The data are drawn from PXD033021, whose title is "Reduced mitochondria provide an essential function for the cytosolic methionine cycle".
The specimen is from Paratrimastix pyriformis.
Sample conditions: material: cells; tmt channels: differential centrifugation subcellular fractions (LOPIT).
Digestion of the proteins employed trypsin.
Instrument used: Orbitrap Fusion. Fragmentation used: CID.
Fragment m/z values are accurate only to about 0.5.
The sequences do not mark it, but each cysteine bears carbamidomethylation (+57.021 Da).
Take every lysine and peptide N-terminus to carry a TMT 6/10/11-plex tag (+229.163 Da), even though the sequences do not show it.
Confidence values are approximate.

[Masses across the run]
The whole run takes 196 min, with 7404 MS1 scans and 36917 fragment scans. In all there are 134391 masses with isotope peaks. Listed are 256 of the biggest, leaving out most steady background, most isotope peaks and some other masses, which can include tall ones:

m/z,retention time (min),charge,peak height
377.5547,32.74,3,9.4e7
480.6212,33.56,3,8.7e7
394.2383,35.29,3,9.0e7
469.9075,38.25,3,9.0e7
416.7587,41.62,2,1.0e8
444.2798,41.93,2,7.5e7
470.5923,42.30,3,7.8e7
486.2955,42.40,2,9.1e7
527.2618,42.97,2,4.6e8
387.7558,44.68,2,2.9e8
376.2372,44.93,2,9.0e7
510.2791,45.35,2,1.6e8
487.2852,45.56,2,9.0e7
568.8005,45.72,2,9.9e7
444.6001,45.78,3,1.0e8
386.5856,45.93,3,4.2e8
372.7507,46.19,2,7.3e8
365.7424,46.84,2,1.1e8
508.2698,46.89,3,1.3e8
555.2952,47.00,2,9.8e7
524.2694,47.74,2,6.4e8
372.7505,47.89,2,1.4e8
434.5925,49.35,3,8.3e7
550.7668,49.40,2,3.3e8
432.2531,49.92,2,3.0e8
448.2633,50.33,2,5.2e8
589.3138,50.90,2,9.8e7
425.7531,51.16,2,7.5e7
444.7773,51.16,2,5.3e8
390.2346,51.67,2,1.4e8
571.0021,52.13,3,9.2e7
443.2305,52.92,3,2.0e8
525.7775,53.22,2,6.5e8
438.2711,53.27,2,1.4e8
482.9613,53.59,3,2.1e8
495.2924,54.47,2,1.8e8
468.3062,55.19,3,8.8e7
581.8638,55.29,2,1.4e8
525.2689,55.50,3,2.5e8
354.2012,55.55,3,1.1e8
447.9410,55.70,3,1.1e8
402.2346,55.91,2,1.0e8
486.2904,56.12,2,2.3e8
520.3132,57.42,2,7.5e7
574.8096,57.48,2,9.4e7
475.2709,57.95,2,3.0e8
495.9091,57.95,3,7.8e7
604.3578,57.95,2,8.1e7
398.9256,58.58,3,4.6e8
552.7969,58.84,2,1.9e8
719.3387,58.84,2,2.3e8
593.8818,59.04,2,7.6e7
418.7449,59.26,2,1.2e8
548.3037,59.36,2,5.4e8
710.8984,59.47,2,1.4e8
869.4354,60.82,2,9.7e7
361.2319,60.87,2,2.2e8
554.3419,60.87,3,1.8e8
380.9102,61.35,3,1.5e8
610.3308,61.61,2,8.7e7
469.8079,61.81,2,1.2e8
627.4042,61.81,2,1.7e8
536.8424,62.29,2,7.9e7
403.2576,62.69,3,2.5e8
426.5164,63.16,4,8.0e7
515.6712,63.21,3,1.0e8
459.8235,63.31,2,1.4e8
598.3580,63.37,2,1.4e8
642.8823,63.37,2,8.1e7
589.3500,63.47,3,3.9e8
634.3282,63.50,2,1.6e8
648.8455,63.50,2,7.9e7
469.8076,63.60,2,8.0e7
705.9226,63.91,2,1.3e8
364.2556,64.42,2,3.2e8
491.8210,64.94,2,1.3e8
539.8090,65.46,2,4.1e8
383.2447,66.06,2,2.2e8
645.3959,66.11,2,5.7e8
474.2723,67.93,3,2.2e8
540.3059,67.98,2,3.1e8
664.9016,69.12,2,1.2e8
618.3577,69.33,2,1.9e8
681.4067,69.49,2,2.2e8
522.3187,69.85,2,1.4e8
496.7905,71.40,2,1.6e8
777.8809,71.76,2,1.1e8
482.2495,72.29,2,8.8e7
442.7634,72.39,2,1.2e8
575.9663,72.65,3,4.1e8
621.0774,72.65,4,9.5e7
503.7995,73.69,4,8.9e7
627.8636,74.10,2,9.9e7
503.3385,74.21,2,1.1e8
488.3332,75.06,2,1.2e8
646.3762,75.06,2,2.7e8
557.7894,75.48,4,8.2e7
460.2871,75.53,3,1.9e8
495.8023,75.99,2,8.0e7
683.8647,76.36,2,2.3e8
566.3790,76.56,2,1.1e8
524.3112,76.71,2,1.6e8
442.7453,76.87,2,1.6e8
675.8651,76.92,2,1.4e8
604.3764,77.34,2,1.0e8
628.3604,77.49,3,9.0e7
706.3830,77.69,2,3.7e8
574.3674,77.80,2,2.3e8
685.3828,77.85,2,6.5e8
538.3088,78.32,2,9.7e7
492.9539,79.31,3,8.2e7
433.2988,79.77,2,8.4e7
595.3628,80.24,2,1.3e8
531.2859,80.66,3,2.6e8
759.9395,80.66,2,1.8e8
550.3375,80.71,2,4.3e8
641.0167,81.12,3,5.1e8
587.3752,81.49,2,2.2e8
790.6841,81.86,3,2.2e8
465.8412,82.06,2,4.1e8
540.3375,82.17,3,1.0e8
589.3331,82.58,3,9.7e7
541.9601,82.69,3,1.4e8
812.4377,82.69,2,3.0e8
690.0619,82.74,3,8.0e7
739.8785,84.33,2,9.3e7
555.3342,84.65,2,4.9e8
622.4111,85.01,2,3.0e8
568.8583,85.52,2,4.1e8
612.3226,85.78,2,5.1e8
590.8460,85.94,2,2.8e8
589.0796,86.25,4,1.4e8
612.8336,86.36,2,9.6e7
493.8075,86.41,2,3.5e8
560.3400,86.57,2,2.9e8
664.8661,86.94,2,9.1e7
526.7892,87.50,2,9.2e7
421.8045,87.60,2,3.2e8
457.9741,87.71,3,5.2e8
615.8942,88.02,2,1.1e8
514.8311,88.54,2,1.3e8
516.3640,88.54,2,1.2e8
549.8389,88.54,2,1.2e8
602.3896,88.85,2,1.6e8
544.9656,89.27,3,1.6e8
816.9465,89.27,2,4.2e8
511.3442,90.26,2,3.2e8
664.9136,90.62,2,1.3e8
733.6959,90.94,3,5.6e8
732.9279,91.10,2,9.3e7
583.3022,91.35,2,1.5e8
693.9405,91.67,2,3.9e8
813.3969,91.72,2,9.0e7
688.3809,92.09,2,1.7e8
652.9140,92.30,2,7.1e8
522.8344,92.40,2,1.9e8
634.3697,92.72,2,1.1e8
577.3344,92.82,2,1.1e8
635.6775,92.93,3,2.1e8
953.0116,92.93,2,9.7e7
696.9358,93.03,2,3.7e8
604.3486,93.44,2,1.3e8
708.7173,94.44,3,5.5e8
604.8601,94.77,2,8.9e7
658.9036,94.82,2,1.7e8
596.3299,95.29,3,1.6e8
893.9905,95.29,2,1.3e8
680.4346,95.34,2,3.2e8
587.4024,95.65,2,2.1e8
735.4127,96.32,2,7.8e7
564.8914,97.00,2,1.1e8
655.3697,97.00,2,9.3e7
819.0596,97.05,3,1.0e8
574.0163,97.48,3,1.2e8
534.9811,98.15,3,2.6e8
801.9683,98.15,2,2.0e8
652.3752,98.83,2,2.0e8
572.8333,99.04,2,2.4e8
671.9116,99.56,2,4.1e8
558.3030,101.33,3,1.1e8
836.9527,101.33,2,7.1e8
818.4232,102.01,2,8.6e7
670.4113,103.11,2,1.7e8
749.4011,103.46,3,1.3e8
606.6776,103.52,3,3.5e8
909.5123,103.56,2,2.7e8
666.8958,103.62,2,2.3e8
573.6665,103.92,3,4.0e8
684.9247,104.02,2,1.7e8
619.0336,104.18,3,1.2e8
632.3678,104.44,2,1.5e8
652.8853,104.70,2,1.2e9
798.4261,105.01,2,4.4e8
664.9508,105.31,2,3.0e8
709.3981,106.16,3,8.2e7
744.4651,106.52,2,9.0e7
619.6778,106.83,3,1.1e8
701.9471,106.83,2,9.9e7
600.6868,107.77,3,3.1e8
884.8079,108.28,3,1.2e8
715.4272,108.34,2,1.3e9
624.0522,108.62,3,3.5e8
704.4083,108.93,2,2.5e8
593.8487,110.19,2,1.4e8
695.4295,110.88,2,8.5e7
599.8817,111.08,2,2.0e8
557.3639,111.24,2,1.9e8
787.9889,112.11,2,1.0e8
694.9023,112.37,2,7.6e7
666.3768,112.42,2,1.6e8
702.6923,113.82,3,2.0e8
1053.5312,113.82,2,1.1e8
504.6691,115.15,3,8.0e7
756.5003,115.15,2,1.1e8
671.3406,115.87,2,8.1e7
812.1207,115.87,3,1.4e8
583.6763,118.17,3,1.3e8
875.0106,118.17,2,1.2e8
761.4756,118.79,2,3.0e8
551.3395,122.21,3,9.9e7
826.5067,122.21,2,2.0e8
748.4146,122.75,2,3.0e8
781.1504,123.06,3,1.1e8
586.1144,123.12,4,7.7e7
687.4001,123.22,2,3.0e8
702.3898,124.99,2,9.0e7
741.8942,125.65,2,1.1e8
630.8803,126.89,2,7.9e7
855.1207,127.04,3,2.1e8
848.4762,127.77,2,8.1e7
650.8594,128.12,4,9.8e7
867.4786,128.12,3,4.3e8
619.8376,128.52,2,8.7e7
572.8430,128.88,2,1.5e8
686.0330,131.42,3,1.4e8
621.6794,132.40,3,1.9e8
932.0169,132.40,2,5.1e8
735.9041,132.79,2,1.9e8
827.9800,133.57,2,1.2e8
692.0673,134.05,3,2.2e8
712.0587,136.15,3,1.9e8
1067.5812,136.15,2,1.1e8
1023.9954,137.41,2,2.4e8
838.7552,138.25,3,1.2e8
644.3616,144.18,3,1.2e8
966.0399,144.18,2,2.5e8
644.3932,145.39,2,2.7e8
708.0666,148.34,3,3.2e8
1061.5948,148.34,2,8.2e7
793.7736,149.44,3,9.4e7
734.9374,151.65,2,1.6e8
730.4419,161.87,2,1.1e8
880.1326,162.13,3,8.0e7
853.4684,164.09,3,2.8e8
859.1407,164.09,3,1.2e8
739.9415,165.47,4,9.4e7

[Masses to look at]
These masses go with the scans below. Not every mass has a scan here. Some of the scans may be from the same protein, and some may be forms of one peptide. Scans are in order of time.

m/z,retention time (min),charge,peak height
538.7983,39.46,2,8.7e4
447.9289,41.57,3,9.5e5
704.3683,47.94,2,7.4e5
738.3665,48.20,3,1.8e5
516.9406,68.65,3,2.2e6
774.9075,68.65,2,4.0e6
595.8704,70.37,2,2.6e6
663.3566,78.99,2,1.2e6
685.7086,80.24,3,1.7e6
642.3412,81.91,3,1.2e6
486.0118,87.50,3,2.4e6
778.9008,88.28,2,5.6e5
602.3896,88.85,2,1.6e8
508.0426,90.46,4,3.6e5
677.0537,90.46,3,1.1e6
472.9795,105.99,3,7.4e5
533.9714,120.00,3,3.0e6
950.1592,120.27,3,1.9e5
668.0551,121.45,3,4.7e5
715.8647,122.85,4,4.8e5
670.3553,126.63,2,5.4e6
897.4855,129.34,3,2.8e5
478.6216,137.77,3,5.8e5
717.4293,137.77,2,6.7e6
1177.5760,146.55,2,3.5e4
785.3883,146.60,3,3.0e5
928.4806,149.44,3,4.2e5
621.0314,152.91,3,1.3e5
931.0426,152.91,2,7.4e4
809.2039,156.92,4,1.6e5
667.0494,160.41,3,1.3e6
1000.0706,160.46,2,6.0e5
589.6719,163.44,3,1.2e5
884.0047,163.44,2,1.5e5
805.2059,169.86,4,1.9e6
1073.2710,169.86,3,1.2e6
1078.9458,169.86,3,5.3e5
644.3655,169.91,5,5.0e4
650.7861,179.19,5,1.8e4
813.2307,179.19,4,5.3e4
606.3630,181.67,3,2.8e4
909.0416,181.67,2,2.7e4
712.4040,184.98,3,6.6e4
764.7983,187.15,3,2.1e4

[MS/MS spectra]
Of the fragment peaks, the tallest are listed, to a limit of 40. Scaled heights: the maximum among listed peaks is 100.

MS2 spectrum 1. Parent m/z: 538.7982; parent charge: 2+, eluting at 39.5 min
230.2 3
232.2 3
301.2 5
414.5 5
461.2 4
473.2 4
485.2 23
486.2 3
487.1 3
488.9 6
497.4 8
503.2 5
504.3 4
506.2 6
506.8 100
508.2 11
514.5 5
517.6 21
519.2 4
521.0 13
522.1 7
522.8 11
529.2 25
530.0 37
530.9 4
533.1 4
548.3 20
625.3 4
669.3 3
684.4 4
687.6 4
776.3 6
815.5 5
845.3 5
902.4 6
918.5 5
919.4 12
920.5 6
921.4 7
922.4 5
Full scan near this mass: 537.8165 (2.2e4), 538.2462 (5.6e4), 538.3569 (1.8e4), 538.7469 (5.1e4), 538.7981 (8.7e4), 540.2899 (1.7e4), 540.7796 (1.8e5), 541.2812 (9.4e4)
Top hit: ALDSAQSR
Probability: 0.95
Other contenders: none
From: Conserved oligomeric Golgi complex subunit 4 (PAPYR_4903, A0ABQ8UP54)
Fragment matches:
301.2: b1
461.2: y4
529.2: b3
530.0: prec-H2O++
548.3: y5
669.3: b5-H2O
776.3: y7
815.5: b6
902.4: b7

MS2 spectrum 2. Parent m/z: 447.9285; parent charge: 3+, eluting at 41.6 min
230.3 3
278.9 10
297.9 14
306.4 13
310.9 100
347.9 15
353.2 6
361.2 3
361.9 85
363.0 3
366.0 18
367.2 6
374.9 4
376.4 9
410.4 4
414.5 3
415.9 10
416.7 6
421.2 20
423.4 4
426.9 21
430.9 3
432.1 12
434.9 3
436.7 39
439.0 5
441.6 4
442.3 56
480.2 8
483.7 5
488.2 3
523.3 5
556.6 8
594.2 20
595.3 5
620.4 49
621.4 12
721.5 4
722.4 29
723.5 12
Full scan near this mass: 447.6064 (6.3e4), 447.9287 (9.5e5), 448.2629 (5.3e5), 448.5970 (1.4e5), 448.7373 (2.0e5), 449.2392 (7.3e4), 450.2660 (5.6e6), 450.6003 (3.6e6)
Top hit: HLNQPM(ox)K
Probability: 0.99
Other contenders: none
From: NAD-dependent epimerase/dehydratase family protein (PAPYR_2414, A0ABQ8USP5)
Fragment matches:
297.9: b3++
310.9: y3++
361.9: b4++
367.2: b1
374.9: y4++
376.4: y1
410.4: b5++
432.1: y5++
442.3: prec-H2O+++
483.7: b6++
523.3: y2
594.2: b3
595.3: b3 13C
620.4: y3
621.4: y3 13C
722.4: b4
723.5: b4 13C

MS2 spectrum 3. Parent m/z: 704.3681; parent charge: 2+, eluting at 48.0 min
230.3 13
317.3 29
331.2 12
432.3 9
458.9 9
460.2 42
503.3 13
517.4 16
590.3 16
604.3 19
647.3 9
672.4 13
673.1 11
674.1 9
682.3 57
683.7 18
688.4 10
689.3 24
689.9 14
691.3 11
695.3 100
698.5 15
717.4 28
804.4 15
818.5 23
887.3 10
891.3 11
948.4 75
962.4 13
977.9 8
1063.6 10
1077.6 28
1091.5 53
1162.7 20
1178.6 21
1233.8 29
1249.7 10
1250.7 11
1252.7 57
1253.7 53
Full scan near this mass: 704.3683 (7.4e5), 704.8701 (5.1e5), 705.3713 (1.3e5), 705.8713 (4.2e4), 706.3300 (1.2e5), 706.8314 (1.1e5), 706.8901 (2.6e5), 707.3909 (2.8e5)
Top hit: TEGSLTSGEAAR
Probability: 0.99
Other contenders: none
From: U4/U6.U5 tri-snRNP-associated protein 1 (PAPYR_5853, A0ABQ8UGU2)
Fragment matches:
317.3: y3
331.2: b1
432.3: a2
460.2: b2
503.3: y5
517.4: b3
590.3: y6
604.3: b4
689.3: a5
691.3: y7
695.3: prec-H2O++
717.4: b5
804.4: y8
818.5: b6
891.3: y9
948.4: y10
962.4: b8
1063.6: a9
1077.6: y11
1091.5: b9
1162.7: b10
1233.8: b11

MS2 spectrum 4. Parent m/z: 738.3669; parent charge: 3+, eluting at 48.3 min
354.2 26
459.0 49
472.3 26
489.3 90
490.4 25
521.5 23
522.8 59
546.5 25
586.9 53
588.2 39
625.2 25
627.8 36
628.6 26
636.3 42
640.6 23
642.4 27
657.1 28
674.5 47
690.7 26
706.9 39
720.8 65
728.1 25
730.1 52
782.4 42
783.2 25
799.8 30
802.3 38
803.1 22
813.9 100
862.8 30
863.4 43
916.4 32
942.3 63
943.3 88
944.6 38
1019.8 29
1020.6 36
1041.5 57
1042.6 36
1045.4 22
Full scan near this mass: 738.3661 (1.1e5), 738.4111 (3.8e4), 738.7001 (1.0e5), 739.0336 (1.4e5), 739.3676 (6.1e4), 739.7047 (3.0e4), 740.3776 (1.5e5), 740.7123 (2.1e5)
Top hit: TQSQQNQQVCGHVWQR
Probability: 0.99
Other contenders: none
From: E3 ubiquitin-protein ligase (PAPYR_2311, A0ABQ8UQ38)
Fragment matches:
489.3: y3
490.4: y3 13C
521.5: y8++
586.9: b8++
588.2: y4
636.3: b9++
674.5: b4
782.4: y6
802.3: b5
803.1: b5 13C
863.4: b13++
916.4: b6
942.3: y7
1019.8: b15++
1041.5: y8
1042.6: y8 13C

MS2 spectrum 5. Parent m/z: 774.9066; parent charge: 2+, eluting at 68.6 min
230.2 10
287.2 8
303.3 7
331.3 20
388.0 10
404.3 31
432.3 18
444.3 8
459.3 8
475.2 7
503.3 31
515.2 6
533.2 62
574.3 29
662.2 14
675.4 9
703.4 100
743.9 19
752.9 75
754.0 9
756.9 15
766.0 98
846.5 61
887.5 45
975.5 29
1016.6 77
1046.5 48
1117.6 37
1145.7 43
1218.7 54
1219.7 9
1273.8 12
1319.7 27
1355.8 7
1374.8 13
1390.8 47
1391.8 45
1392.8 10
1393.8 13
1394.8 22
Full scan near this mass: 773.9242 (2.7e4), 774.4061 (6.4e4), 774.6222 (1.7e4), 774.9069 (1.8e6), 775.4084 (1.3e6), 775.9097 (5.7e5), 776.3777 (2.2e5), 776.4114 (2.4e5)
Top hit: TTAAEALEEQTR
Probability: 0.99
Other contenders: none
From: Lysophosphatidylcholine acyltransferase 2 (PAPYR_711, A0ABQ8UU98)
Fragment matches:
303.3: a1
331.3: b1
404.3: y3 or a2
432.3: b2
475.2: a3
503.3: b3
515.2: y4-H2O
533.2: y4
574.3: b4
662.2: y5
675.4: a5
703.4: b5
766.0: prec-H2O++
846.5: y7
887.5: b7
975.5: y8
1016.6: b8
1046.5: y9
1117.6: y10
1145.7: b9
1218.7: y11
1219.7: y11 13C
1273.8: b10
1374.8: b11

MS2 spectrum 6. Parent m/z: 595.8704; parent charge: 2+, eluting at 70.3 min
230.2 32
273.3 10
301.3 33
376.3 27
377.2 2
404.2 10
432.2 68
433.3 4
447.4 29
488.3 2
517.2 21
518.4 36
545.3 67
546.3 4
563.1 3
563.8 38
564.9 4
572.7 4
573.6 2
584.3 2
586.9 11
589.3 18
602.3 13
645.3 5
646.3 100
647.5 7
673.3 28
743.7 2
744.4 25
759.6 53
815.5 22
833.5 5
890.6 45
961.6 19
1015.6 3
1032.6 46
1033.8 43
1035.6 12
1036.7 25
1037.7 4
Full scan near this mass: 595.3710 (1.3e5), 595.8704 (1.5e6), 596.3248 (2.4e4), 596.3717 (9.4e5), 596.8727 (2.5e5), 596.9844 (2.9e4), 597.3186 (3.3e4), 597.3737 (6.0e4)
Top hit: AMIGAAAK
Probability: 0.99
Other contenders: none
From: Lysophosphatidylcholine acyltransferase 2 (PAPYR_711, A0ABQ8UU98)
Fragment matches:
273.3: a1
301.3: b1
376.3: y1
377.2: y1 13C
404.2: a2
432.2: b2
433.3: b2 13C
447.4: y2
517.2: a3
518.4: y3
545.3: b3
546.3: b3 13C
584.3: b4-H2O
586.9: prec-H2O++
589.3: y4
602.3: b4
645.3: a5
646.3: y5
647.5: y5 13C
673.3: b5
744.4: b6
759.6: y6
815.5: b7
890.6: y7

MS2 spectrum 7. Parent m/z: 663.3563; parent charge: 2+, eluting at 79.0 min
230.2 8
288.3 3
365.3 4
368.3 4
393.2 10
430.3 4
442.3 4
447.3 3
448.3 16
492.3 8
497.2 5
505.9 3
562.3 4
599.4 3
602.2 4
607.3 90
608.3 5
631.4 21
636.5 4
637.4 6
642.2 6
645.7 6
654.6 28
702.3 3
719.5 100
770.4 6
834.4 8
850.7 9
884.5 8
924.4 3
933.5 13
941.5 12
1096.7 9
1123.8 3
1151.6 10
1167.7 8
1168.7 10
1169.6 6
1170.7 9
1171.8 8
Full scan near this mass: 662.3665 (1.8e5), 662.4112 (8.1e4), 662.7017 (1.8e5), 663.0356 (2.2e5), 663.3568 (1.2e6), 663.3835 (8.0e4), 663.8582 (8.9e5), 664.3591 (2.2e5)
Top hit: YVDYNGPIR
Probability: 0.99
Other contenders: none
From: NAD-dependent epimerase/dehydratase family protein (PAPYR_2414, A0ABQ8USP5)
Fragment matches:
288.3: y2
365.3: a1
368.3: y3-NH3
393.2: b1
442.3: y4
492.3: b2
607.3: b3
608.3: b3 13C
654.6: prec-H2O++
719.5: y6
770.4: b4
834.4: y7
884.5: b5
924.4: b6-NH3
933.5: y8
941.5: b6
1151.6: b8

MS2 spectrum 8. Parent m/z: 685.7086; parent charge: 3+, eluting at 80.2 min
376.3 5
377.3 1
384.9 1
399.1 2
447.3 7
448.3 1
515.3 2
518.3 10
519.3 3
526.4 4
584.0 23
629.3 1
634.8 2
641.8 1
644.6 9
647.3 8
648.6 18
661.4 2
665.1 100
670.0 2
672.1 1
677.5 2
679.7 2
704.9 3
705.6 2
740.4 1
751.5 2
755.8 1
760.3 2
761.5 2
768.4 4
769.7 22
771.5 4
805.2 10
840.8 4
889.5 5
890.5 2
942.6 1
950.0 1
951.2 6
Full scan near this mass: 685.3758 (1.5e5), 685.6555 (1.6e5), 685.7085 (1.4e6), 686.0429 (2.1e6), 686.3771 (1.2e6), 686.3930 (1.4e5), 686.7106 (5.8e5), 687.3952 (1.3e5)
Top hit: REPGVPGEDELEAAK
Probability: 0.99
Other contenders: none
From: U4/U6.U5 tri-snRNP-associated protein 1 (PAPYR_5853, A0ABQ8UGU2)
Fragment matches:
376.3: y1
377.3: y1 13C
447.3: y2
448.3: y2 13C
518.3: y3
519.3: y3 13C
526.4: b8++
584.0: b9++
644.6: y10++
647.3: y4
648.6: b10++
704.9: b11++
751.5: b5-NH3
768.4: b5
769.7: b12++
805.2: b13++
889.5: y6
890.5: y6 13C

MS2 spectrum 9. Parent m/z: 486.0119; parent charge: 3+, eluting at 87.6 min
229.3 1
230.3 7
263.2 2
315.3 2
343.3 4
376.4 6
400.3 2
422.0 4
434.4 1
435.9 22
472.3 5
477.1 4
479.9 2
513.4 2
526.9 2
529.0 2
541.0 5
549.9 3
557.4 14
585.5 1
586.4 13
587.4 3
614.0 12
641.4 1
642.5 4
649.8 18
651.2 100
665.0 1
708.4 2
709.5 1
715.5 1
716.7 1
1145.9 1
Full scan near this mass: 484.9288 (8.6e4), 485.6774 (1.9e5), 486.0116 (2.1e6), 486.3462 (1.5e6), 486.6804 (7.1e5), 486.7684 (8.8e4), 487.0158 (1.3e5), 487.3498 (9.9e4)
Top hit: LGLKPLK
Probability: 0.99
Other contenders: none
From: U4/U6.U5 tri-snRNP-associated protein 1 (PAPYR_5853, A0ABQ8UGU2)
Fragment matches:
315.3: a1
343.3: b1
376.4: y1
400.3: b2
435.9: b4++
513.4: b3
529.0: y5++
541.0: b6++
557.4: y6++
586.4: y3
587.4: y3 13C

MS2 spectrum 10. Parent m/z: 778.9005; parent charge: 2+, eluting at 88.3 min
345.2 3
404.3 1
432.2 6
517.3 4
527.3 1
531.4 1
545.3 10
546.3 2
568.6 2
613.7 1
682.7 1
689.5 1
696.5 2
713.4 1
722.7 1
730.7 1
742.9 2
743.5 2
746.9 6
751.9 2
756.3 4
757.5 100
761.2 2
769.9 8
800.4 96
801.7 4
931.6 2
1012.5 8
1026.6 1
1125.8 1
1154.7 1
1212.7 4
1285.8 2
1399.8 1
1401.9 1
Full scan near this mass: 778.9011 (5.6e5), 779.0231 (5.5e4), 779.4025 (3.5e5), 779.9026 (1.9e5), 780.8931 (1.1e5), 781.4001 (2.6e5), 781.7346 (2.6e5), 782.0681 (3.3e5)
Top hit: DSLPDPQTAMPR
Probability: 0.99
Other contenders: none
From: E3 ubiquitin-protein ligase (PAPYR_2311, A0ABQ8UQ38)
Fragment matches:
345.2: b1
432.2: b2
517.3: a3
545.3: b3
546.3: b3 13C
757.5: b5
769.9: prec-H2O++
800.4: y7
1012.5: y9
1154.7: b9
1212.7: y11

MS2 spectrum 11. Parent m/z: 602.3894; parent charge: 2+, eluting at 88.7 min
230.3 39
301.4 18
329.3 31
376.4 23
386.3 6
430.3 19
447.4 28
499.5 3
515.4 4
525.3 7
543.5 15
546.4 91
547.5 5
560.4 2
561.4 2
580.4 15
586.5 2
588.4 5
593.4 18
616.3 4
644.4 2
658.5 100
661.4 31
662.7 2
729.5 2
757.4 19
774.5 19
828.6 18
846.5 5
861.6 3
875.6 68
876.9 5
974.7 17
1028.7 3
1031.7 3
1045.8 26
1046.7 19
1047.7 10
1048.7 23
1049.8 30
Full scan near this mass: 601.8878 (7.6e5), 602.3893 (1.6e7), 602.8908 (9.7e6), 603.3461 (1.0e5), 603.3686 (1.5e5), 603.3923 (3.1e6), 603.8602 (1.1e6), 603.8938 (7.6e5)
Top hit: IASDLVK
Probability: 0.60
Other contenders: none
From: Glycine--tRNA ligase 1 (PAPYR_6672, A0ABQ8UJW9), if the peptide is right
Fragment matches:
376.4: y1
386.3: a2
593.4: prec-H2O++
616.3: b4
729.5: b5
828.6: b6
861.6: y6

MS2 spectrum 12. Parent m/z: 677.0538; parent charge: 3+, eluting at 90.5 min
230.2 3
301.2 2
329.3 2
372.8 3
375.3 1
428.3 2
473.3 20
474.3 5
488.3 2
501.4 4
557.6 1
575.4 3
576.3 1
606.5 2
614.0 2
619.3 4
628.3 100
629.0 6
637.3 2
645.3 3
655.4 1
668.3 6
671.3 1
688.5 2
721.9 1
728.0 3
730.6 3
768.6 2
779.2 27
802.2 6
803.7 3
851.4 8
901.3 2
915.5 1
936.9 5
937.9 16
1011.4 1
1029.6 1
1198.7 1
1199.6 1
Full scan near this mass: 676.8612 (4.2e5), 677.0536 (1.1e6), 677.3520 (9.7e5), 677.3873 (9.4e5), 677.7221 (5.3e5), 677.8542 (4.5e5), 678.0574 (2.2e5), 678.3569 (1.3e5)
Top hit: VVFLNPEQERDPK
Probability: 0.99
Other contenders: none
From: Eukaryotic peptide chain release factor subunit 1 (PAPYR_376, A0ABQ8UVJ1)
Fragment matches:
329.3: b1
372.8: y4++
428.3: b2
473.3: y2
474.3: y2 13C
501.4: y6++
575.4: b3
576.3: b3 13C
688.5: b4
728.0: y10++
779.2: b11++
851.4: y12++

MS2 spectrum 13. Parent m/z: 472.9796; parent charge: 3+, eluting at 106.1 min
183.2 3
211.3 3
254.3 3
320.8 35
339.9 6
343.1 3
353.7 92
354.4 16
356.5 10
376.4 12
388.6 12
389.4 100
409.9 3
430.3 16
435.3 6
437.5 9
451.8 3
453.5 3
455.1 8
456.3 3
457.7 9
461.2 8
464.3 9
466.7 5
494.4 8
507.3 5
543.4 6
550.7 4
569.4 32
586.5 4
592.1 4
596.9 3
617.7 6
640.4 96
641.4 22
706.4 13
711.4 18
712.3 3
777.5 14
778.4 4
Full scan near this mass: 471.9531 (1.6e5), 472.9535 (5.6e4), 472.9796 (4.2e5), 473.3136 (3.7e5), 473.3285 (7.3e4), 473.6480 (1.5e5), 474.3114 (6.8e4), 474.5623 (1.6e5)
Top hit: LLLHAPLLAAR
Probability: 0.99
Other contenders: none
From: BTB domain-containing protein (PAPYR_4962, A0ABQ8UIV8)
Fragment matches:
320.8: y6++
353.7: b4++
356.5: y7++
389.4: b5++
430.3: y4
494.4: b7++
543.4: y5
569.4: b3
586.5: b9++
640.4: y6
641.4: y6 13C
706.4: b4
711.4: y7
712.3: y7 13C
777.5: b5
778.4: b5 13C

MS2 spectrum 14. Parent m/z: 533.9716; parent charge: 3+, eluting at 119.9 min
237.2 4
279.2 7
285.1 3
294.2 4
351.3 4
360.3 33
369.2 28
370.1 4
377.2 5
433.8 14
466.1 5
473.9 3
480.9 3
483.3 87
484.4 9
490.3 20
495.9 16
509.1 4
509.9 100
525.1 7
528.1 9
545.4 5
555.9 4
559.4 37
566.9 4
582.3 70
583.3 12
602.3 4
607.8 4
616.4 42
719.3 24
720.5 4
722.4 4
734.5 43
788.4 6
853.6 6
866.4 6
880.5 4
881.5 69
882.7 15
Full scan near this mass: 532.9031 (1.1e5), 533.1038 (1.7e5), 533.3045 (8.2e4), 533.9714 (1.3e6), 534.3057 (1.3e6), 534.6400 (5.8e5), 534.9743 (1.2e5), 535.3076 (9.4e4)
Top hit: FLPFFHVNPPR
Probability: 0.99
Other contenders: none
From: Lysophosphatidylcholine acyltransferase 2 (PAPYR_711, A0ABQ8UU98)
Fragment matches:
360.3: y6++
369.2: y3
370.1: y3 13C
377.2: b1
433.8: y7++
483.3: y4
484.4: y4 13C
490.3: b2
509.9: b6++
528.1: prec-H2O+++
555.9: y9++
559.4: a3 or b7++
582.3: y5
583.3: y5 13C
616.4: b8++
719.3: y6
734.5: b4
866.4: y7
881.5: b5

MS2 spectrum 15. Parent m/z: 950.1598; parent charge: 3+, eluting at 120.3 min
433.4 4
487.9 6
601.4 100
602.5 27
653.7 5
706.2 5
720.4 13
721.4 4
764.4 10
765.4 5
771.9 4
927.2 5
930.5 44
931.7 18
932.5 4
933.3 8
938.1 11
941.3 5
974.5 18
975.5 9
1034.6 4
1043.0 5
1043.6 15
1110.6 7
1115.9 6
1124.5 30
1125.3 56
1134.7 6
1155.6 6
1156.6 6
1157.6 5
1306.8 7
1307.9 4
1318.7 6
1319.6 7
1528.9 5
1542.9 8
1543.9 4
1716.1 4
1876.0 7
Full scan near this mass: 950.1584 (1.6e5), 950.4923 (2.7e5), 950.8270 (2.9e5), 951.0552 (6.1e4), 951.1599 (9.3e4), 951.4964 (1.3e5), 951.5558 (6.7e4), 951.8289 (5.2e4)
Top hit: FQSQPLPETGEVGDCPLYPAGK
Probability: 0.90
Other contenders: none
From: Uncharacterized protein (PAPYR_7940, A0ABQ8UBR1)
Fragment matches:
433.4: y2
487.9: y7++
601.4: y4
602.5: y4 13C
720.4: b4
721.4: b4 13C
764.4: y5
765.4: y5 13C
771.9: b12++
930.5: b6
931.7: b6 13C
938.1: b15++
974.5: y7
975.5: y7 13C
1043.0: b17++
1124.5: b18++
1134.7: y8
1306.8: y10
1307.9: y10 13C
1542.9: b12
1543.9: b12 13C

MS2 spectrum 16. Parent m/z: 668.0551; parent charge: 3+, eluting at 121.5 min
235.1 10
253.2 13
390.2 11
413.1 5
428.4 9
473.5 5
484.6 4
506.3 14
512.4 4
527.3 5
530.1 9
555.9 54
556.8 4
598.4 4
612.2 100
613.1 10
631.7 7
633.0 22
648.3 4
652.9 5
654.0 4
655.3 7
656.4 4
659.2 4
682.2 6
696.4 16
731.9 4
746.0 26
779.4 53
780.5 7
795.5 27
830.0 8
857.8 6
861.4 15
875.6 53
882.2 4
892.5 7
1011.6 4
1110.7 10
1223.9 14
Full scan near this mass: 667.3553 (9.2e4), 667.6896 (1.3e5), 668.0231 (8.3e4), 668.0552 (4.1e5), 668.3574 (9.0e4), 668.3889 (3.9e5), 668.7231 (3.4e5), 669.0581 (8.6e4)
Top hit: RLNLEGVVIPAVVCPH
Probability: 0.99
Other contenders: none
From: Lysophosphatidylcholine acyltransferase 2 (PAPYR_711, A0ABQ8UU98)
Fragment matches:
235.1: y2-H2O
253.2: y2
390.2: y7++
413.1: y3
428.4: b5++
506.3: b7++
512.4: y4
555.9: b8++
612.2: b9++
682.2: y6
696.4: b11++
746.0: b12++
779.4: y7
780.5: y7 13C
795.5: b13++
875.6: b14++
892.5: y8
1011.6: b7
1110.7: b8
1223.9: b9

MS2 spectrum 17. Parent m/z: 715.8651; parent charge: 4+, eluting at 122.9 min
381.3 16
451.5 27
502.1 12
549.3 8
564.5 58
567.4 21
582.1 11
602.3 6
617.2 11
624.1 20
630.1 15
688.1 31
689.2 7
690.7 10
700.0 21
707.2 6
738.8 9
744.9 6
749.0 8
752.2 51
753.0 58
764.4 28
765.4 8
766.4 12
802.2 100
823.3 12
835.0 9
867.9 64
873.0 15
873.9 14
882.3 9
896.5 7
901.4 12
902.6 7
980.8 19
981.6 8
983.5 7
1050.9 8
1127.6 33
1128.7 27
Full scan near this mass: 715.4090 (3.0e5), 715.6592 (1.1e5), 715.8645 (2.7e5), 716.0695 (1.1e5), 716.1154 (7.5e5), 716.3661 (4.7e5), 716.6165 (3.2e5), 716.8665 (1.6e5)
Top hit: YRPDVICLQEVMPEHFEELAR
Probability: 0.99
Other contenders: none
From: NAD-dependent epimerase/dehydratase family protein (PAPYR_2414, A0ABQ8USP5)
Fragment matches:
381.3: b4++
451.5: y7++
549.3: b2
564.5: y9++
567.4: b7++
617.2: y5
624.1: b8++ or y15-H2O+++
630.1: y10++ or y15+++
688.1: b9++
700.0: b15+++
749.0: b16+++
752.2: b10++
764.4: y6
765.4: y6 13C
802.2: b11++
835.0: b18+++
867.9: b12++
896.5: b20+++
901.4: y7
902.6: y7 13C
980.8: b14++
1050.9: y17++
1127.6: y9
1128.7: y9 13C

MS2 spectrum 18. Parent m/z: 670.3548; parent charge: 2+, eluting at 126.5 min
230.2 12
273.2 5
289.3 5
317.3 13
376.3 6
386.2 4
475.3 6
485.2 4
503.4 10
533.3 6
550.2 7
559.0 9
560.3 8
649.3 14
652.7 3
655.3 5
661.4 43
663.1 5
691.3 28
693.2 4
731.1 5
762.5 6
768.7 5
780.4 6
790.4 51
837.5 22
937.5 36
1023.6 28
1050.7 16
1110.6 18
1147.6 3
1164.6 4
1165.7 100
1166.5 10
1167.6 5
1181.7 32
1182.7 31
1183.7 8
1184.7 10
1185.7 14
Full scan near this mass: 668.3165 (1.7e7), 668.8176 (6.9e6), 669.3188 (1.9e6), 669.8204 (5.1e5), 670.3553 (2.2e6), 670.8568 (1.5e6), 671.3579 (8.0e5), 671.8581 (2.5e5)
Top hit: SWGMVFLDR
Probability: 0.99
Other contenders: none
From: Lysophosphatidylcholine acyltransferase 2 (PAPYR_711, A0ABQ8UU98)
Fragment matches:
273.2: y2-NH3
289.3: a1
317.3: b1
386.2: y3-NH3
475.3: a2
485.2: b2-H2O
503.4: b2
533.3: y4-NH3
550.2: y4
560.3: b3
649.3: y5
661.4: prec-H2O++
691.3: b4
780.4: y6
790.4: b5
837.5: y7
937.5: b6
1023.6: y8
1050.7: b7
1147.6: b8-H2O
1165.7: b8
1166.5: b8 13C

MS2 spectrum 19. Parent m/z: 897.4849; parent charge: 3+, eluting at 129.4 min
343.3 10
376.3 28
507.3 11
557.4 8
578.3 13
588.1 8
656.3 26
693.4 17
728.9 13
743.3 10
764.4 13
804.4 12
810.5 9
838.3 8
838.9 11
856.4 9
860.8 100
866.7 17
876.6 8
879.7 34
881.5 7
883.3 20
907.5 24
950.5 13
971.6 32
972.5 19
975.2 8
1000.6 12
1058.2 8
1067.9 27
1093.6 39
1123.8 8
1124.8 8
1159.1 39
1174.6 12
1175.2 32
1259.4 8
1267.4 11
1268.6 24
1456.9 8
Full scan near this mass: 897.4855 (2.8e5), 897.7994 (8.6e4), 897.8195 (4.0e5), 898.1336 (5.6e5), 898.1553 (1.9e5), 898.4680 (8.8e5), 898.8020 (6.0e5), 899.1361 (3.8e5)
Top hit: ITIGEIDTPAFETLRPCTASLR
Probability: 0.90
Other contenders: none
From: Pachytene checkpoint protein 2 (PAPYR_6193, A0ABQ8UJG8)
Fragment matches:
343.3: b1
557.4: b3
588.1: y10++
693.4: y18+++
743.3: b5
804.4: y7
856.4: b6
860.8: y15++
971.6: b7
972.5: b7 13C
1067.9: y19++
1159.1: b19++
1174.6: y10 or y21++

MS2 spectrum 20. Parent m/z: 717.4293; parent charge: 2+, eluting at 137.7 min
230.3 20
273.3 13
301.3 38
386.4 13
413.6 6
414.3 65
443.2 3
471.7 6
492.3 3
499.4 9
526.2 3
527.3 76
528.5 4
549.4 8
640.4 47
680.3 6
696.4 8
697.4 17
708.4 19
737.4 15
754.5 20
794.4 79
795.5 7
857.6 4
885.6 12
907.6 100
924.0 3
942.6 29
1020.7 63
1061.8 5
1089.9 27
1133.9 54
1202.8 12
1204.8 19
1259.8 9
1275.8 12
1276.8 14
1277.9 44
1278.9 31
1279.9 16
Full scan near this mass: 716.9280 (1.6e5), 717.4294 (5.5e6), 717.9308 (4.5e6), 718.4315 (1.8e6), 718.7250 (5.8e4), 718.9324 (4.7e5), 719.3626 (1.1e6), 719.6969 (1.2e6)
Top hit: ALILGGMGFIGR
Probability: 0.99
Other contenders: none
From: NAD-dependent epimerase/dehydratase family protein (PAPYR_2414, A0ABQ8USP5)
Fragment matches:
273.3: a1
301.3: b1
386.4: a2
414.3: b2
492.3: y4
499.4: a3
527.3: b3
528.5: b3 13C
549.4: y5
640.4: b4
680.3: y6
697.4: b5
708.4: prec-H2O++
737.4: y7
754.5: b6
794.4: y8
795.5: y8 13C
857.6: a7
885.6: b7
907.6: y9
942.6: b8
1020.7: y10
1061.8: a9
1089.9: b9
1133.9: y11
1202.8: b10
1259.8: b11

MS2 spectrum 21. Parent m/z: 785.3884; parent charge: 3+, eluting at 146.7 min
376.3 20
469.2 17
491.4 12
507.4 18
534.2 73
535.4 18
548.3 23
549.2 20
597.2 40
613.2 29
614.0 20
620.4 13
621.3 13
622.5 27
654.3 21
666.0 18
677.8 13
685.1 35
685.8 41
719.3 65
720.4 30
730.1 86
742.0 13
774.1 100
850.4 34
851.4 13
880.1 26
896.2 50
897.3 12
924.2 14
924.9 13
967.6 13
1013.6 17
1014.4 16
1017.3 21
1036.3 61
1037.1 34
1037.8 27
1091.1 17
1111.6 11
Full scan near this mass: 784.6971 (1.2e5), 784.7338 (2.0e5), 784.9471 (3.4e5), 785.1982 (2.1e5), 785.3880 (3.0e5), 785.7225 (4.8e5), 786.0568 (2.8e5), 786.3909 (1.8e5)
Top hit: YFNPVYTESGALWQM(ox)FR
Probability: 0.90
Other contenders: none
From: Lysophosphatidylcholine acyltransferase 2 (PAPYR_711, A0ABQ8UU98)
Fragment matches:
469.2: y3
597.2: y4
613.2: b8-H2O++
621.3: y10++
622.5: b8++
654.3: b3
666.0: b9++
730.1: b11++
850.4: b5
851.4: b5 13C
896.2: y6
897.3: y6 13C
967.6: y7
1013.6: b6
1017.3: b15++
1111.6: y9

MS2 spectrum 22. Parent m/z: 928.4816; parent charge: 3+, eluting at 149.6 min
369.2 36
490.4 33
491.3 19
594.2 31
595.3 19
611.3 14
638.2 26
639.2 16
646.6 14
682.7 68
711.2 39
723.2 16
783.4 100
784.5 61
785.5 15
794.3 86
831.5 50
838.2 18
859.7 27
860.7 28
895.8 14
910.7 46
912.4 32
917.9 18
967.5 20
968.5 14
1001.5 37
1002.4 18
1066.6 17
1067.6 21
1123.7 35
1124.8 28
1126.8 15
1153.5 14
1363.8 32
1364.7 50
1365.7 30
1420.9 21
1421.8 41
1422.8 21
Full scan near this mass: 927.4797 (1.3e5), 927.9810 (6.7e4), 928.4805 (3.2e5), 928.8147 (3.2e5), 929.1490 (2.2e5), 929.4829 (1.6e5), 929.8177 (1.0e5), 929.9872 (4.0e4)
Top hit: FLPPVPDAGPAEPLWEDEPQPPR
Probability: 0.99
Other contenders: none
From: Uncharacterized protein (PAPYR_9905, A0ABQ8U778)
Fragment matches:
369.2: y3
490.4: b2
594.2: y5
646.6: b11++
682.7: y11++
711.2: b12++
723.2: y6
783.4: b5
784.5: b5 13C
838.2: y7
859.7: y15++
967.5: y8
968.5: y8 13C
1066.6: b8
1123.7: b9
1124.8: b9 13C
1153.5: y9
1363.8: y11
1420.9: b12

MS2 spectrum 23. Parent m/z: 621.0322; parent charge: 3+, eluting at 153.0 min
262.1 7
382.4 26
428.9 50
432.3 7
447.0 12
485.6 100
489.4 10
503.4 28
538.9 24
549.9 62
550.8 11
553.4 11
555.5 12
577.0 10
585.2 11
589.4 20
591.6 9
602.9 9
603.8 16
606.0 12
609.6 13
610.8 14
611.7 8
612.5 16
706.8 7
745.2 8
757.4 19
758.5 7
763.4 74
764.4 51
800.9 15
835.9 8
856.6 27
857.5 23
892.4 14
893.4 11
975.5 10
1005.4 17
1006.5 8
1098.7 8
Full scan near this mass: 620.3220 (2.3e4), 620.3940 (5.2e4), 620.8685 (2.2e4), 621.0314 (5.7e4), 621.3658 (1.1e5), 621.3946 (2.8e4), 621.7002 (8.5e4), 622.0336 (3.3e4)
Top hit: VFIPAVIEPSFGISR
Probability: 0.99
Other contenders: none
From: Glycine--tRNA ligase 1 (PAPYR_6672, A0ABQ8UJW9)
Fragment matches:
262.1: y2
382.4: y7++
428.9: b6++
432.3: y4
447.0: y8++
485.6: b7++
503.4: y9++
549.9: b8++
589.4: b3
757.4: b5
758.5: b5 13C
763.4: y7
800.9: b13++
856.6: b6
892.4: y8
1005.4: y9
1006.5: y9 13C
1098.7: b8

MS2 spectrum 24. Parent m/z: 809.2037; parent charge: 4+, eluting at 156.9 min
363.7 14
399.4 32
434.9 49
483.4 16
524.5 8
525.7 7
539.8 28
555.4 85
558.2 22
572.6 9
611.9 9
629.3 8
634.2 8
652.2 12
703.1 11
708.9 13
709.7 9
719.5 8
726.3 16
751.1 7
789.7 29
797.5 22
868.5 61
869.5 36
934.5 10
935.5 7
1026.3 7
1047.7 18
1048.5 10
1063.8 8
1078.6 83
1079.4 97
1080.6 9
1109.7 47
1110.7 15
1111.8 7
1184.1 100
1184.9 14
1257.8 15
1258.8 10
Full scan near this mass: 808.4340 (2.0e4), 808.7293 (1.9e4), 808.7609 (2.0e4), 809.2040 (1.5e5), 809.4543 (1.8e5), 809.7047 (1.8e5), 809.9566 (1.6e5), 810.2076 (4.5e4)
Top hit: DAAAPAAAPLPPVPTTVELLPNM(ox)VEFK
Probability: 0.90
Other contenders: none
From: Glycine--tRNA ligase 1 (PAPYR_6672, A0ABQ8UJW9)
Fragment matches:
363.7: b6++
399.4: b7++
434.9: b8++
539.8: b10++
555.4: y7++
558.2: b4
611.9: y8++
634.2: y3-H2O
652.2: y3
726.3: b6
797.5: b7
868.5: b8
869.5: b8 13C
1078.6: b10 or y17++
1109.7: y7
1110.7: y7 13C
1184.1: y19++

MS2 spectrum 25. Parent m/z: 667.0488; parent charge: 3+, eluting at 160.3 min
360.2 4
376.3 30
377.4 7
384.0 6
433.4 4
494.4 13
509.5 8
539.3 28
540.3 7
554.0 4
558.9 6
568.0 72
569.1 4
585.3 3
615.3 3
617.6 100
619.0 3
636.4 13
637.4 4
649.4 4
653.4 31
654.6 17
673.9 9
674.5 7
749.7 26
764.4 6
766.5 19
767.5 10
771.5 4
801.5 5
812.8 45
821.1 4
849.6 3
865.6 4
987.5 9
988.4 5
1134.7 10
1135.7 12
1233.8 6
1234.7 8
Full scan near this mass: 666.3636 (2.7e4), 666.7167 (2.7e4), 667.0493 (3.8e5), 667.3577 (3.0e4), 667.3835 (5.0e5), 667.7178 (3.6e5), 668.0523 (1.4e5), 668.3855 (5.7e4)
Top hit: ELITDWFVINYK
Probability: 0.99
Other contenders: none
From: Eukaryotic peptide chain release factor subunit 1 (PAPYR_376, A0ABQ8UVJ1)
Fragment matches:
376.3: y1
377.4: y1 13C
384.0: y4++
433.4: y5++
494.4: b6++
539.3: y2
540.3: y2 13C
558.9: b7-H2O++
568.0: b7++
585.3: b3
617.6: b8++
636.4: y3-NH3
637.4: y3-NH3 13C
653.4: y3
673.9: b9++
764.4: y10++
766.5: y4
767.5: y4 13C
801.5: b5
812.8: b11++
821.1: y11++
865.6: y5
987.5: b6
988.4: b6 13C
1134.7: b7
1233.8: b8

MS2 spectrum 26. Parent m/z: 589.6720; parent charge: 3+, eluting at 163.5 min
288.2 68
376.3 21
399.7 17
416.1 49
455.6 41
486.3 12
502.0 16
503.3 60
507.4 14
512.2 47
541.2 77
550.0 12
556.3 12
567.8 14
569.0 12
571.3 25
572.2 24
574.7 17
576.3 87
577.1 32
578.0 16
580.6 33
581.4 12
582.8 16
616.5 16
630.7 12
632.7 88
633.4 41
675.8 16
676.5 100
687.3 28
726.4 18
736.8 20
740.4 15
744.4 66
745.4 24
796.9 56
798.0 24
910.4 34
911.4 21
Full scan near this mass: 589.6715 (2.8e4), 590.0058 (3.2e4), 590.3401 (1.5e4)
Top hit: FSDFALIGALSQLR
Probability: 0.99
Other contenders: none
From: Uncharacterized protein (PAPYR_5370, A0ABQ8UJ60)
Fragment matches:
288.2: y2
416.1: y3
503.3: y4 or b7-H2O++
512.2: b7++
541.2: b8++
576.3: b9++
632.7: b10++
676.5: b11++
687.3: y6
726.4: b4 or y7-H2O
740.4: b12++
744.4: y7
745.4: y7 13C
796.9: b13++
910.4: b6
911.4: b6 13C

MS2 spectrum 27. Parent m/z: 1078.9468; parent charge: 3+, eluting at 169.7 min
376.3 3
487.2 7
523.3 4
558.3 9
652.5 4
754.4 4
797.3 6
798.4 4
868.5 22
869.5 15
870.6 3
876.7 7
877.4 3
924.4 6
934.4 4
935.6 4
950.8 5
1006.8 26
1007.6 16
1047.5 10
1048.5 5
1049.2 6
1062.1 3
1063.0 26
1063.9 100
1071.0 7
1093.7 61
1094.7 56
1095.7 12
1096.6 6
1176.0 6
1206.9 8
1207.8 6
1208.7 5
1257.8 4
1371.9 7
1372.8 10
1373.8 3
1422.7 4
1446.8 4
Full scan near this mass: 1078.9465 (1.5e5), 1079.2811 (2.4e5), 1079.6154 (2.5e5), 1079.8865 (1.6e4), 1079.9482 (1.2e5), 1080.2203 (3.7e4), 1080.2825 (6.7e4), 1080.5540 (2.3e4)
Top hit: DAAAPAAAPLPPVPTTVELLPNM(ox)VEFK isolated at M+1
Probability: 0.75
Other contenders: none
From: Glycine--tRNA ligase 1 (PAPYR_6672, A0ABQ8UJW9), if the peptide is right
Fragment matches:
376.3: y1
487.2: b3
523.3: y2
558.3: b4
797.3: b7
798.4: b7 13C
868.5: b8
869.5: b8 13C
876.7: b17-H2O++
1006.8: b19++
1063.0: b20++
1371.9: b13
1446.8: y10-H2O

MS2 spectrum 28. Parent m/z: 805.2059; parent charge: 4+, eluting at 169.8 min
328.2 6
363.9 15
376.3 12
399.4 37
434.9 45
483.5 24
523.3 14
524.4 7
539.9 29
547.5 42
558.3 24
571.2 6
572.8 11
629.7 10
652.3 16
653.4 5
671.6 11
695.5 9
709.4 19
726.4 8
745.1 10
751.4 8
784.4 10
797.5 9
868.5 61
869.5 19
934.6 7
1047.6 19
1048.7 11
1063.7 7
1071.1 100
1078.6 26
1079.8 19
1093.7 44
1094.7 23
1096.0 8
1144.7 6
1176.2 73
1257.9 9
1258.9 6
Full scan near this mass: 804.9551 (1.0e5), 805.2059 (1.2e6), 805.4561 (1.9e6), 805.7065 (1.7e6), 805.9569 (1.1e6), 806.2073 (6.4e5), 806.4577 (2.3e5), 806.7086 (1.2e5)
Compared with scan 24, the neutral mass is about 15.99 Da lighter. Recurring here: scan 24's b6, b6++, b7, b7++, b8, b8++, b10++ and y3. Moved by the same mass, divided by the ion's charge: that scan's y7 to 1093.7, y7++ to 547.5.
Top hit: DAAAPAAAPLPPVPTTVELLPNMVEFK
Probability: 0.90
Other contenders: none
From: Glycine--tRNA ligase 1 (PAPYR_6672, A0ABQ8UJW9)
Fragment matches:
328.2: b5++
363.9: b6++
376.3: y1
399.4: b7++
434.9: b8++
483.5: b9++
523.3: y2
539.9: b10++
547.5: y7++
558.3: b4
652.3: y3
653.4: y3 13C
726.4: b6
751.4: y4
797.5: b7
868.5: b8
869.5: b8 13C
1078.6: b10
1079.8: b10 13C
1093.7: y7
1094.7: y7 13C

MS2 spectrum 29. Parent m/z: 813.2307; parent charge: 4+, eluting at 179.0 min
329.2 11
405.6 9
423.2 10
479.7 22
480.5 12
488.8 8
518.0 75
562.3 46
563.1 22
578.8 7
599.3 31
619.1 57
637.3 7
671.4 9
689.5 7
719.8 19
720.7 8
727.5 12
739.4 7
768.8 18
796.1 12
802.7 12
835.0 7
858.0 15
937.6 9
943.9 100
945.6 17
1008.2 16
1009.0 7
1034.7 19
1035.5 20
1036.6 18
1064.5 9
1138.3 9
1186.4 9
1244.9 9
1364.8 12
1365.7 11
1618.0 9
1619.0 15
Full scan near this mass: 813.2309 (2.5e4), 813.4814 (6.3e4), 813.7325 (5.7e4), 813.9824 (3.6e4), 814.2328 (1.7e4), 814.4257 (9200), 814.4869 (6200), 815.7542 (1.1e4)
Top hit: VPPAPATLFLQPGVPPPPPLPPLPSLPTGR
Probability: 0.90
Other contenders: none
From: BTB domain-containing protein (PAPYR_4962, A0ABQ8UIV8)
Fragment matches:
329.2: b1
488.8: b8++
518.0: y10++
562.3: b9++
619.1: b10++
671.4: y13++
719.8: y14++
727.5: y7
768.8: y15++
937.6: y9
943.9: y19++
1034.7: y10
1064.5: y21++
1244.9: y12 or y24++
1364.8: b11
1365.7: b11 13C
1618.0: b14

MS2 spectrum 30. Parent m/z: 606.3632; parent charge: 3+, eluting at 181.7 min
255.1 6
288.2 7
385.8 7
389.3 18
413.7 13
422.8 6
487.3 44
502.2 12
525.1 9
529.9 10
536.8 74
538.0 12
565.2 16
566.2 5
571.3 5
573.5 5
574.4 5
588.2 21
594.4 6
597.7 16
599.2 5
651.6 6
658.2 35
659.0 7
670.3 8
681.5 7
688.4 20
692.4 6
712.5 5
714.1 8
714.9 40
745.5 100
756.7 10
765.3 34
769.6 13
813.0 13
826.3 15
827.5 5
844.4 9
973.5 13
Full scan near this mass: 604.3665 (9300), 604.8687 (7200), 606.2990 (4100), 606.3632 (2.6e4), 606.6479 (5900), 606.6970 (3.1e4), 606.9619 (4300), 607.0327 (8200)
Top hit: VLDLVGFVGDALTIR
Probability: 0.99
Other contenders: none
From: Uncharacterized protein (PAPYR_5370, A0ABQ8UJ60)
Fragment matches:
288.2: y2
389.3: y3
413.7: y8-H2O++ or b6++
422.8: y8++
487.3: b7++
502.2: y4
525.1: y10++
536.8: b8++
565.2: b9++ or y11-H2O++
574.4: y11++
658.2: b11++
670.3: b4 or y6-H2O
688.4: y6
714.9: b12++
756.7: b13-H2O++
765.3: b13++
769.6: b5
813.0: b14-H2O++
844.4: y8
973.5: b7

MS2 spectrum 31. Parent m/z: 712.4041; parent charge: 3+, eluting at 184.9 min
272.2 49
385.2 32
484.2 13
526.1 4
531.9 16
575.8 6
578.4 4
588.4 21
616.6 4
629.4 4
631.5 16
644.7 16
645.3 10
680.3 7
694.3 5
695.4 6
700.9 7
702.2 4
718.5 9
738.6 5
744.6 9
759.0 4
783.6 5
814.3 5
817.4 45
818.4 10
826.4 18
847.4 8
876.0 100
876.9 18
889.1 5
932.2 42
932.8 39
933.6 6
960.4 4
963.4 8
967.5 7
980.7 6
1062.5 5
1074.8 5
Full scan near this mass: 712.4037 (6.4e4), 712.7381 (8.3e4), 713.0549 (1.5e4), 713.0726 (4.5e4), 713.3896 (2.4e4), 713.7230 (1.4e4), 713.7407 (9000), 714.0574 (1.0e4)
Top hit: TDAYSPVVLLESFVLPR
Probability: 0.99
Other contenders: none
From: Uncharacterized protein (PAPYR_7940, A0ABQ8UBR1)
Fragment matches:
272.2: y2
385.2: y3
484.2: y4
531.9: b8++
588.4: b9++
631.5: y5
644.7: b10++
680.3: b4
718.5: y6
817.4: b13-H2O++
826.4: b13++
847.4: y7
876.0: b14++
932.2: b15++
960.4: y8
963.4: b7
1062.5: b8

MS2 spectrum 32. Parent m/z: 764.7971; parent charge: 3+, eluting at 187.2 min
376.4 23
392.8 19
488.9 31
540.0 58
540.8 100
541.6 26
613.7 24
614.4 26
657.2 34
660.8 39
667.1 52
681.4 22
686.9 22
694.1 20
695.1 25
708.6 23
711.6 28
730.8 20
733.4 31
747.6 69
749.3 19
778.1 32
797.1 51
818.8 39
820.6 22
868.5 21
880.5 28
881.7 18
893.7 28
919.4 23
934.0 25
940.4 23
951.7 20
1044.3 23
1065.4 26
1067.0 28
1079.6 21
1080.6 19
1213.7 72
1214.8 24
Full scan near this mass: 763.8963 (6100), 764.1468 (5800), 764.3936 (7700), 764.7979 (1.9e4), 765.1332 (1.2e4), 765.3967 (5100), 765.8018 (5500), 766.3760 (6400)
Top hit: VELLPVWFPDPLPALK
Probability: 0.90
Other contenders: none
From: F-box domain-containing protein (PAPYR_8922, A0ABQ8U9N6)
Fragment matches:
376.4: y1
540.8: y8++
614.4: y9++
657.2: y4
818.8: b12++
880.5: b6
1079.6: y8
1213.7: b8
1214.8: b8 13C

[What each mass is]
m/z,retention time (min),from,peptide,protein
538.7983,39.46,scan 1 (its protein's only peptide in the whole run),ALDSAQSR,Conserved oligomeric Golgi complex subunit 4 (A0ABQ8UP54) (rests on one peptide)
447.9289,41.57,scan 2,HLNQPM(ox)K,NAD-dependent epimerase/dehydratase family protein (A0ABQ8USP5)
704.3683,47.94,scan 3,TEGSLTSGEAAR,U4/U6.U5 tri-snRNP-associated protein 1 (A0ABQ8UGU2)
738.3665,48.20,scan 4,TQSQQNQQVCGHVWQR,E3 ubiquitin-protein ligase (A0ABQ8UQ38)
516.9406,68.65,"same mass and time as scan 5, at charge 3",TTAAEALEEQTR,Lysophosphatidylcholine acyltransferase 2 (A0ABQ8UU98)
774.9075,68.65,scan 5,TTAAEALEEQTR,Lysophosphatidylcholine acyltransferase 2 (A0ABQ8UU98)
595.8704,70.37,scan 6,AMIGAAAK,Lysophosphatidylcholine acyltransferase 2 (A0ABQ8UU98)
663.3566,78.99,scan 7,YVDYNGPIR,NAD-dependent epimerase/dehydratase family protein (A0ABQ8USP5)
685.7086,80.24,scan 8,REPGVPGEDELEAAK,U4/U6.U5 tri-snRNP-associated protein 1 (A0ABQ8UGU2)
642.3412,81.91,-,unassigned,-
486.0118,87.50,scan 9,LGLKPLK,U4/U6.U5 tri-snRNP-associated protein 1 (A0ABQ8UGU2)
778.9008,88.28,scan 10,DSLPDPQTAMPR,E3 ubiquitin-protein ligase (A0ABQ8UQ38)
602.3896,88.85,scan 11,IASDLVK (uncertain),"Glycine--tRNA ligase 1 (A0ABQ8UJW9), if the peptide is right"
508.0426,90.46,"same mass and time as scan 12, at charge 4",VVFLNPEQERDPK,Eukaryotic peptide chain release factor subunit 1 (A0ABQ8UVJ1)
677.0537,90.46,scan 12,VVFLNPEQERDPK,Eukaryotic peptide chain release factor subunit 1 (A0ABQ8UVJ1)
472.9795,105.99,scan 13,LLLHAPLLAAR,BTB domain-containing protein (A0ABQ8UIV8)
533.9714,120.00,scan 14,FLPFFHVNPPR,Lysophosphatidylcholine acyltransferase 2 (A0ABQ8UU98)
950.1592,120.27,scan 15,FQSQPLPETGEVGDCPLYPAGK,Uncharacterized protein (A0ABQ8UBR1)
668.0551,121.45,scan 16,RLNLEGVVIPAVVCPH,Lysophosphatidylcholine acyltransferase 2 (A0ABQ8UU98)
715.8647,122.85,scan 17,YRPDVICLQEVMPEHFEELAR,NAD-dependent epimerase/dehydratase family protein (A0ABQ8USP5)
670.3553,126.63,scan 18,SWGMVFLDR,Lysophosphatidylcholine acyltransferase 2 (A0ABQ8UU98)
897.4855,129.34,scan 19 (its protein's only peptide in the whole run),ITIGEIDTPAFETLRPCTASLR,Pachytene checkpoint protein 2 (A0ABQ8UJG8) (rests on one peptide)
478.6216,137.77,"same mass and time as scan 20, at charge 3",ALILGGMGFIGR,NAD-dependent epimerase/dehydratase family protein (A0ABQ8USP5)
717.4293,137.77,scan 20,ALILGGMGFIGR,NAD-dependent epimerase/dehydratase family protein (A0ABQ8USP5)
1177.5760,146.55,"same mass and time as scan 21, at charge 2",YFNPVYTESGALWQM(ox)FR,Lysophosphatidylcholine acyltransferase 2 (A0ABQ8UU98)
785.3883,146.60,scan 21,YFNPVYTESGALWQM(ox)FR,Lysophosphatidylcholine acyltransferase 2 (A0ABQ8UU98)
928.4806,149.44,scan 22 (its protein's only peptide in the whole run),FLPPVPDAGPAEPLWEDEPQPPR,Uncharacterized protein (A0ABQ8U778) (rests on one peptide)
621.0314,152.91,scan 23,VFIPAVIEPSFGISR,Glycine--tRNA ligase 1 (A0ABQ8UJW9)
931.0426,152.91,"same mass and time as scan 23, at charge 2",VFIPAVIEPSFGISR,Glycine--tRNA ligase 1 (A0ABQ8UJW9)
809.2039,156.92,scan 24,DAAAPAAAPLPPVPTTVELLPNM(ox)VEFK,Glycine--tRNA ligase 1 (A0ABQ8UJW9)
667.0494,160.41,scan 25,ELITDWFVINYK,Eukaryotic peptide chain release factor subunit 1 (A0ABQ8UVJ1)
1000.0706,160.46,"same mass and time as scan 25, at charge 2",ELITDWFVINYK,Eukaryotic peptide chain release factor subunit 1 (A0ABQ8UVJ1)
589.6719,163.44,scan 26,FSDFALIGALSQLR,Uncharacterized protein (A0ABQ8UJ60)
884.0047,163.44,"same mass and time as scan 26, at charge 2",FSDFALIGALSQLR,Uncharacterized protein (A0ABQ8UJ60)
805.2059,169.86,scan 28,DAAAPAAAPLPPVPTTVELLPNMVEFK,Glycine--tRNA ligase 1 (A0ABQ8UJW9)
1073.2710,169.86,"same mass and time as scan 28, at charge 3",DAAAPAAAPLPPVPTTVELLPNMVEFK,Glycine--tRNA ligase 1 (A0ABQ8UJW9)
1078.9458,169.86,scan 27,DAAAPAAAPLPPVPTTVELLPNM(ox)VEFK isolated at M+1 (uncertain),"Glycine--tRNA ligase 1 (A0ABQ8UJW9), if the peptide is right"
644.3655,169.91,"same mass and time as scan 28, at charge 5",DAAAPAAAPLPPVPTTVELLPNMVEFK,Glycine--tRNA ligase 1 (A0ABQ8UJW9)
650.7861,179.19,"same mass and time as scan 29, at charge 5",VPPAPATLFLQPGVPPPPPLPPLPSLPTGR,BTB domain-containing protein (A0ABQ8UIV8)
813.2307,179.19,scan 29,VPPAPATLFLQPGVPPPPPLPPLPSLPTGR,BTB domain-containing protein (A0ABQ8UIV8)
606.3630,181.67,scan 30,VLDLVGFVGDALTIR,Uncharacterized protein (A0ABQ8UJ60)
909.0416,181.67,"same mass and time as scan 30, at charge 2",VLDLVGFVGDALTIR,Uncharacterized protein (A0ABQ8UJ60)
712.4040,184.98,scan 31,TDAYSPVVLLESFVLPR,Uncharacterized protein (A0ABQ8UBR1)
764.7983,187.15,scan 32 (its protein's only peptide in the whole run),VELLPVWFPDPLPALK,F-box domain-containing protein (A0ABQ8U9N6) (rests on one peptide)

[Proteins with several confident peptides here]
- Scans 2, 7, 17 and 20: 4 peptides of NAD-dependent epimerase/dehydratase family protein (PAPYR_2414, A0ABQ8USP5). These scans cover residues 5539-5550, 5731-5737, 6257-6277 and 6315-6323 of its 6895 residues.
- Scans 3, 8 and 9: 3 peptides of U4/U6.U5 tri-snRNP-associated protein 1 (PAPYR_5853, A0ABQ8UGU2). These scans cover residues 91-97, 406-417 and 492-506 of its 796 residues.
- Scans 4 and 10: 2 peptides of E3 ubiquitin-protein ligase (PAPYR_2311, A0ABQ8UQ38). These scans cover residues 154-169 and 1183-1194 of its 2555 residues.
- Scans 5, 6, 14, 16, 18 and 21: 6 peptides of Lysophosphatidylcholine acyltransferase 2 (PAPYR_711, A0ABQ8UU98). These scans cover residues 18-28, 122-137, 164-180, 244-260 and 325-336 of its 350 residues.
- Scans 12 and 25: 2 peptides of Eukaryotic peptide chain release factor subunit 1 (PAPYR_376, A0ABQ8UVJ1). These scans cover residues 366-378 and 394-405 of its 546 residues.
- Scans 13 and 29: 2 peptides of BTB domain-containing protein (PAPYR_4962, A0ABQ8UIV8). These scans cover residues 500-529 and 560-570 of its 789 residues.
- Scans 15 and 31: 2 peptides of Uncharacterized protein (PAPYR_7940, A0ABQ8UBR1). These scans cover residues 118-139 and 453-469 of its 713 residues.
- Scans 23, 24 and 28: 2 peptides of Glycine--tRNA ligase 1 (PAPYR_6672, A0ABQ8UJW9). These scans cover residues 270-296 and 306-320 of its 473 residues. Scans 11 and 27 may belong here too.
- Scans 26 and 30: 2 peptides of Uncharacterized protein (PAPYR_5370, A0ABQ8UJ60). These scans cover residues 271-284 and 609-623 of its 697 residues.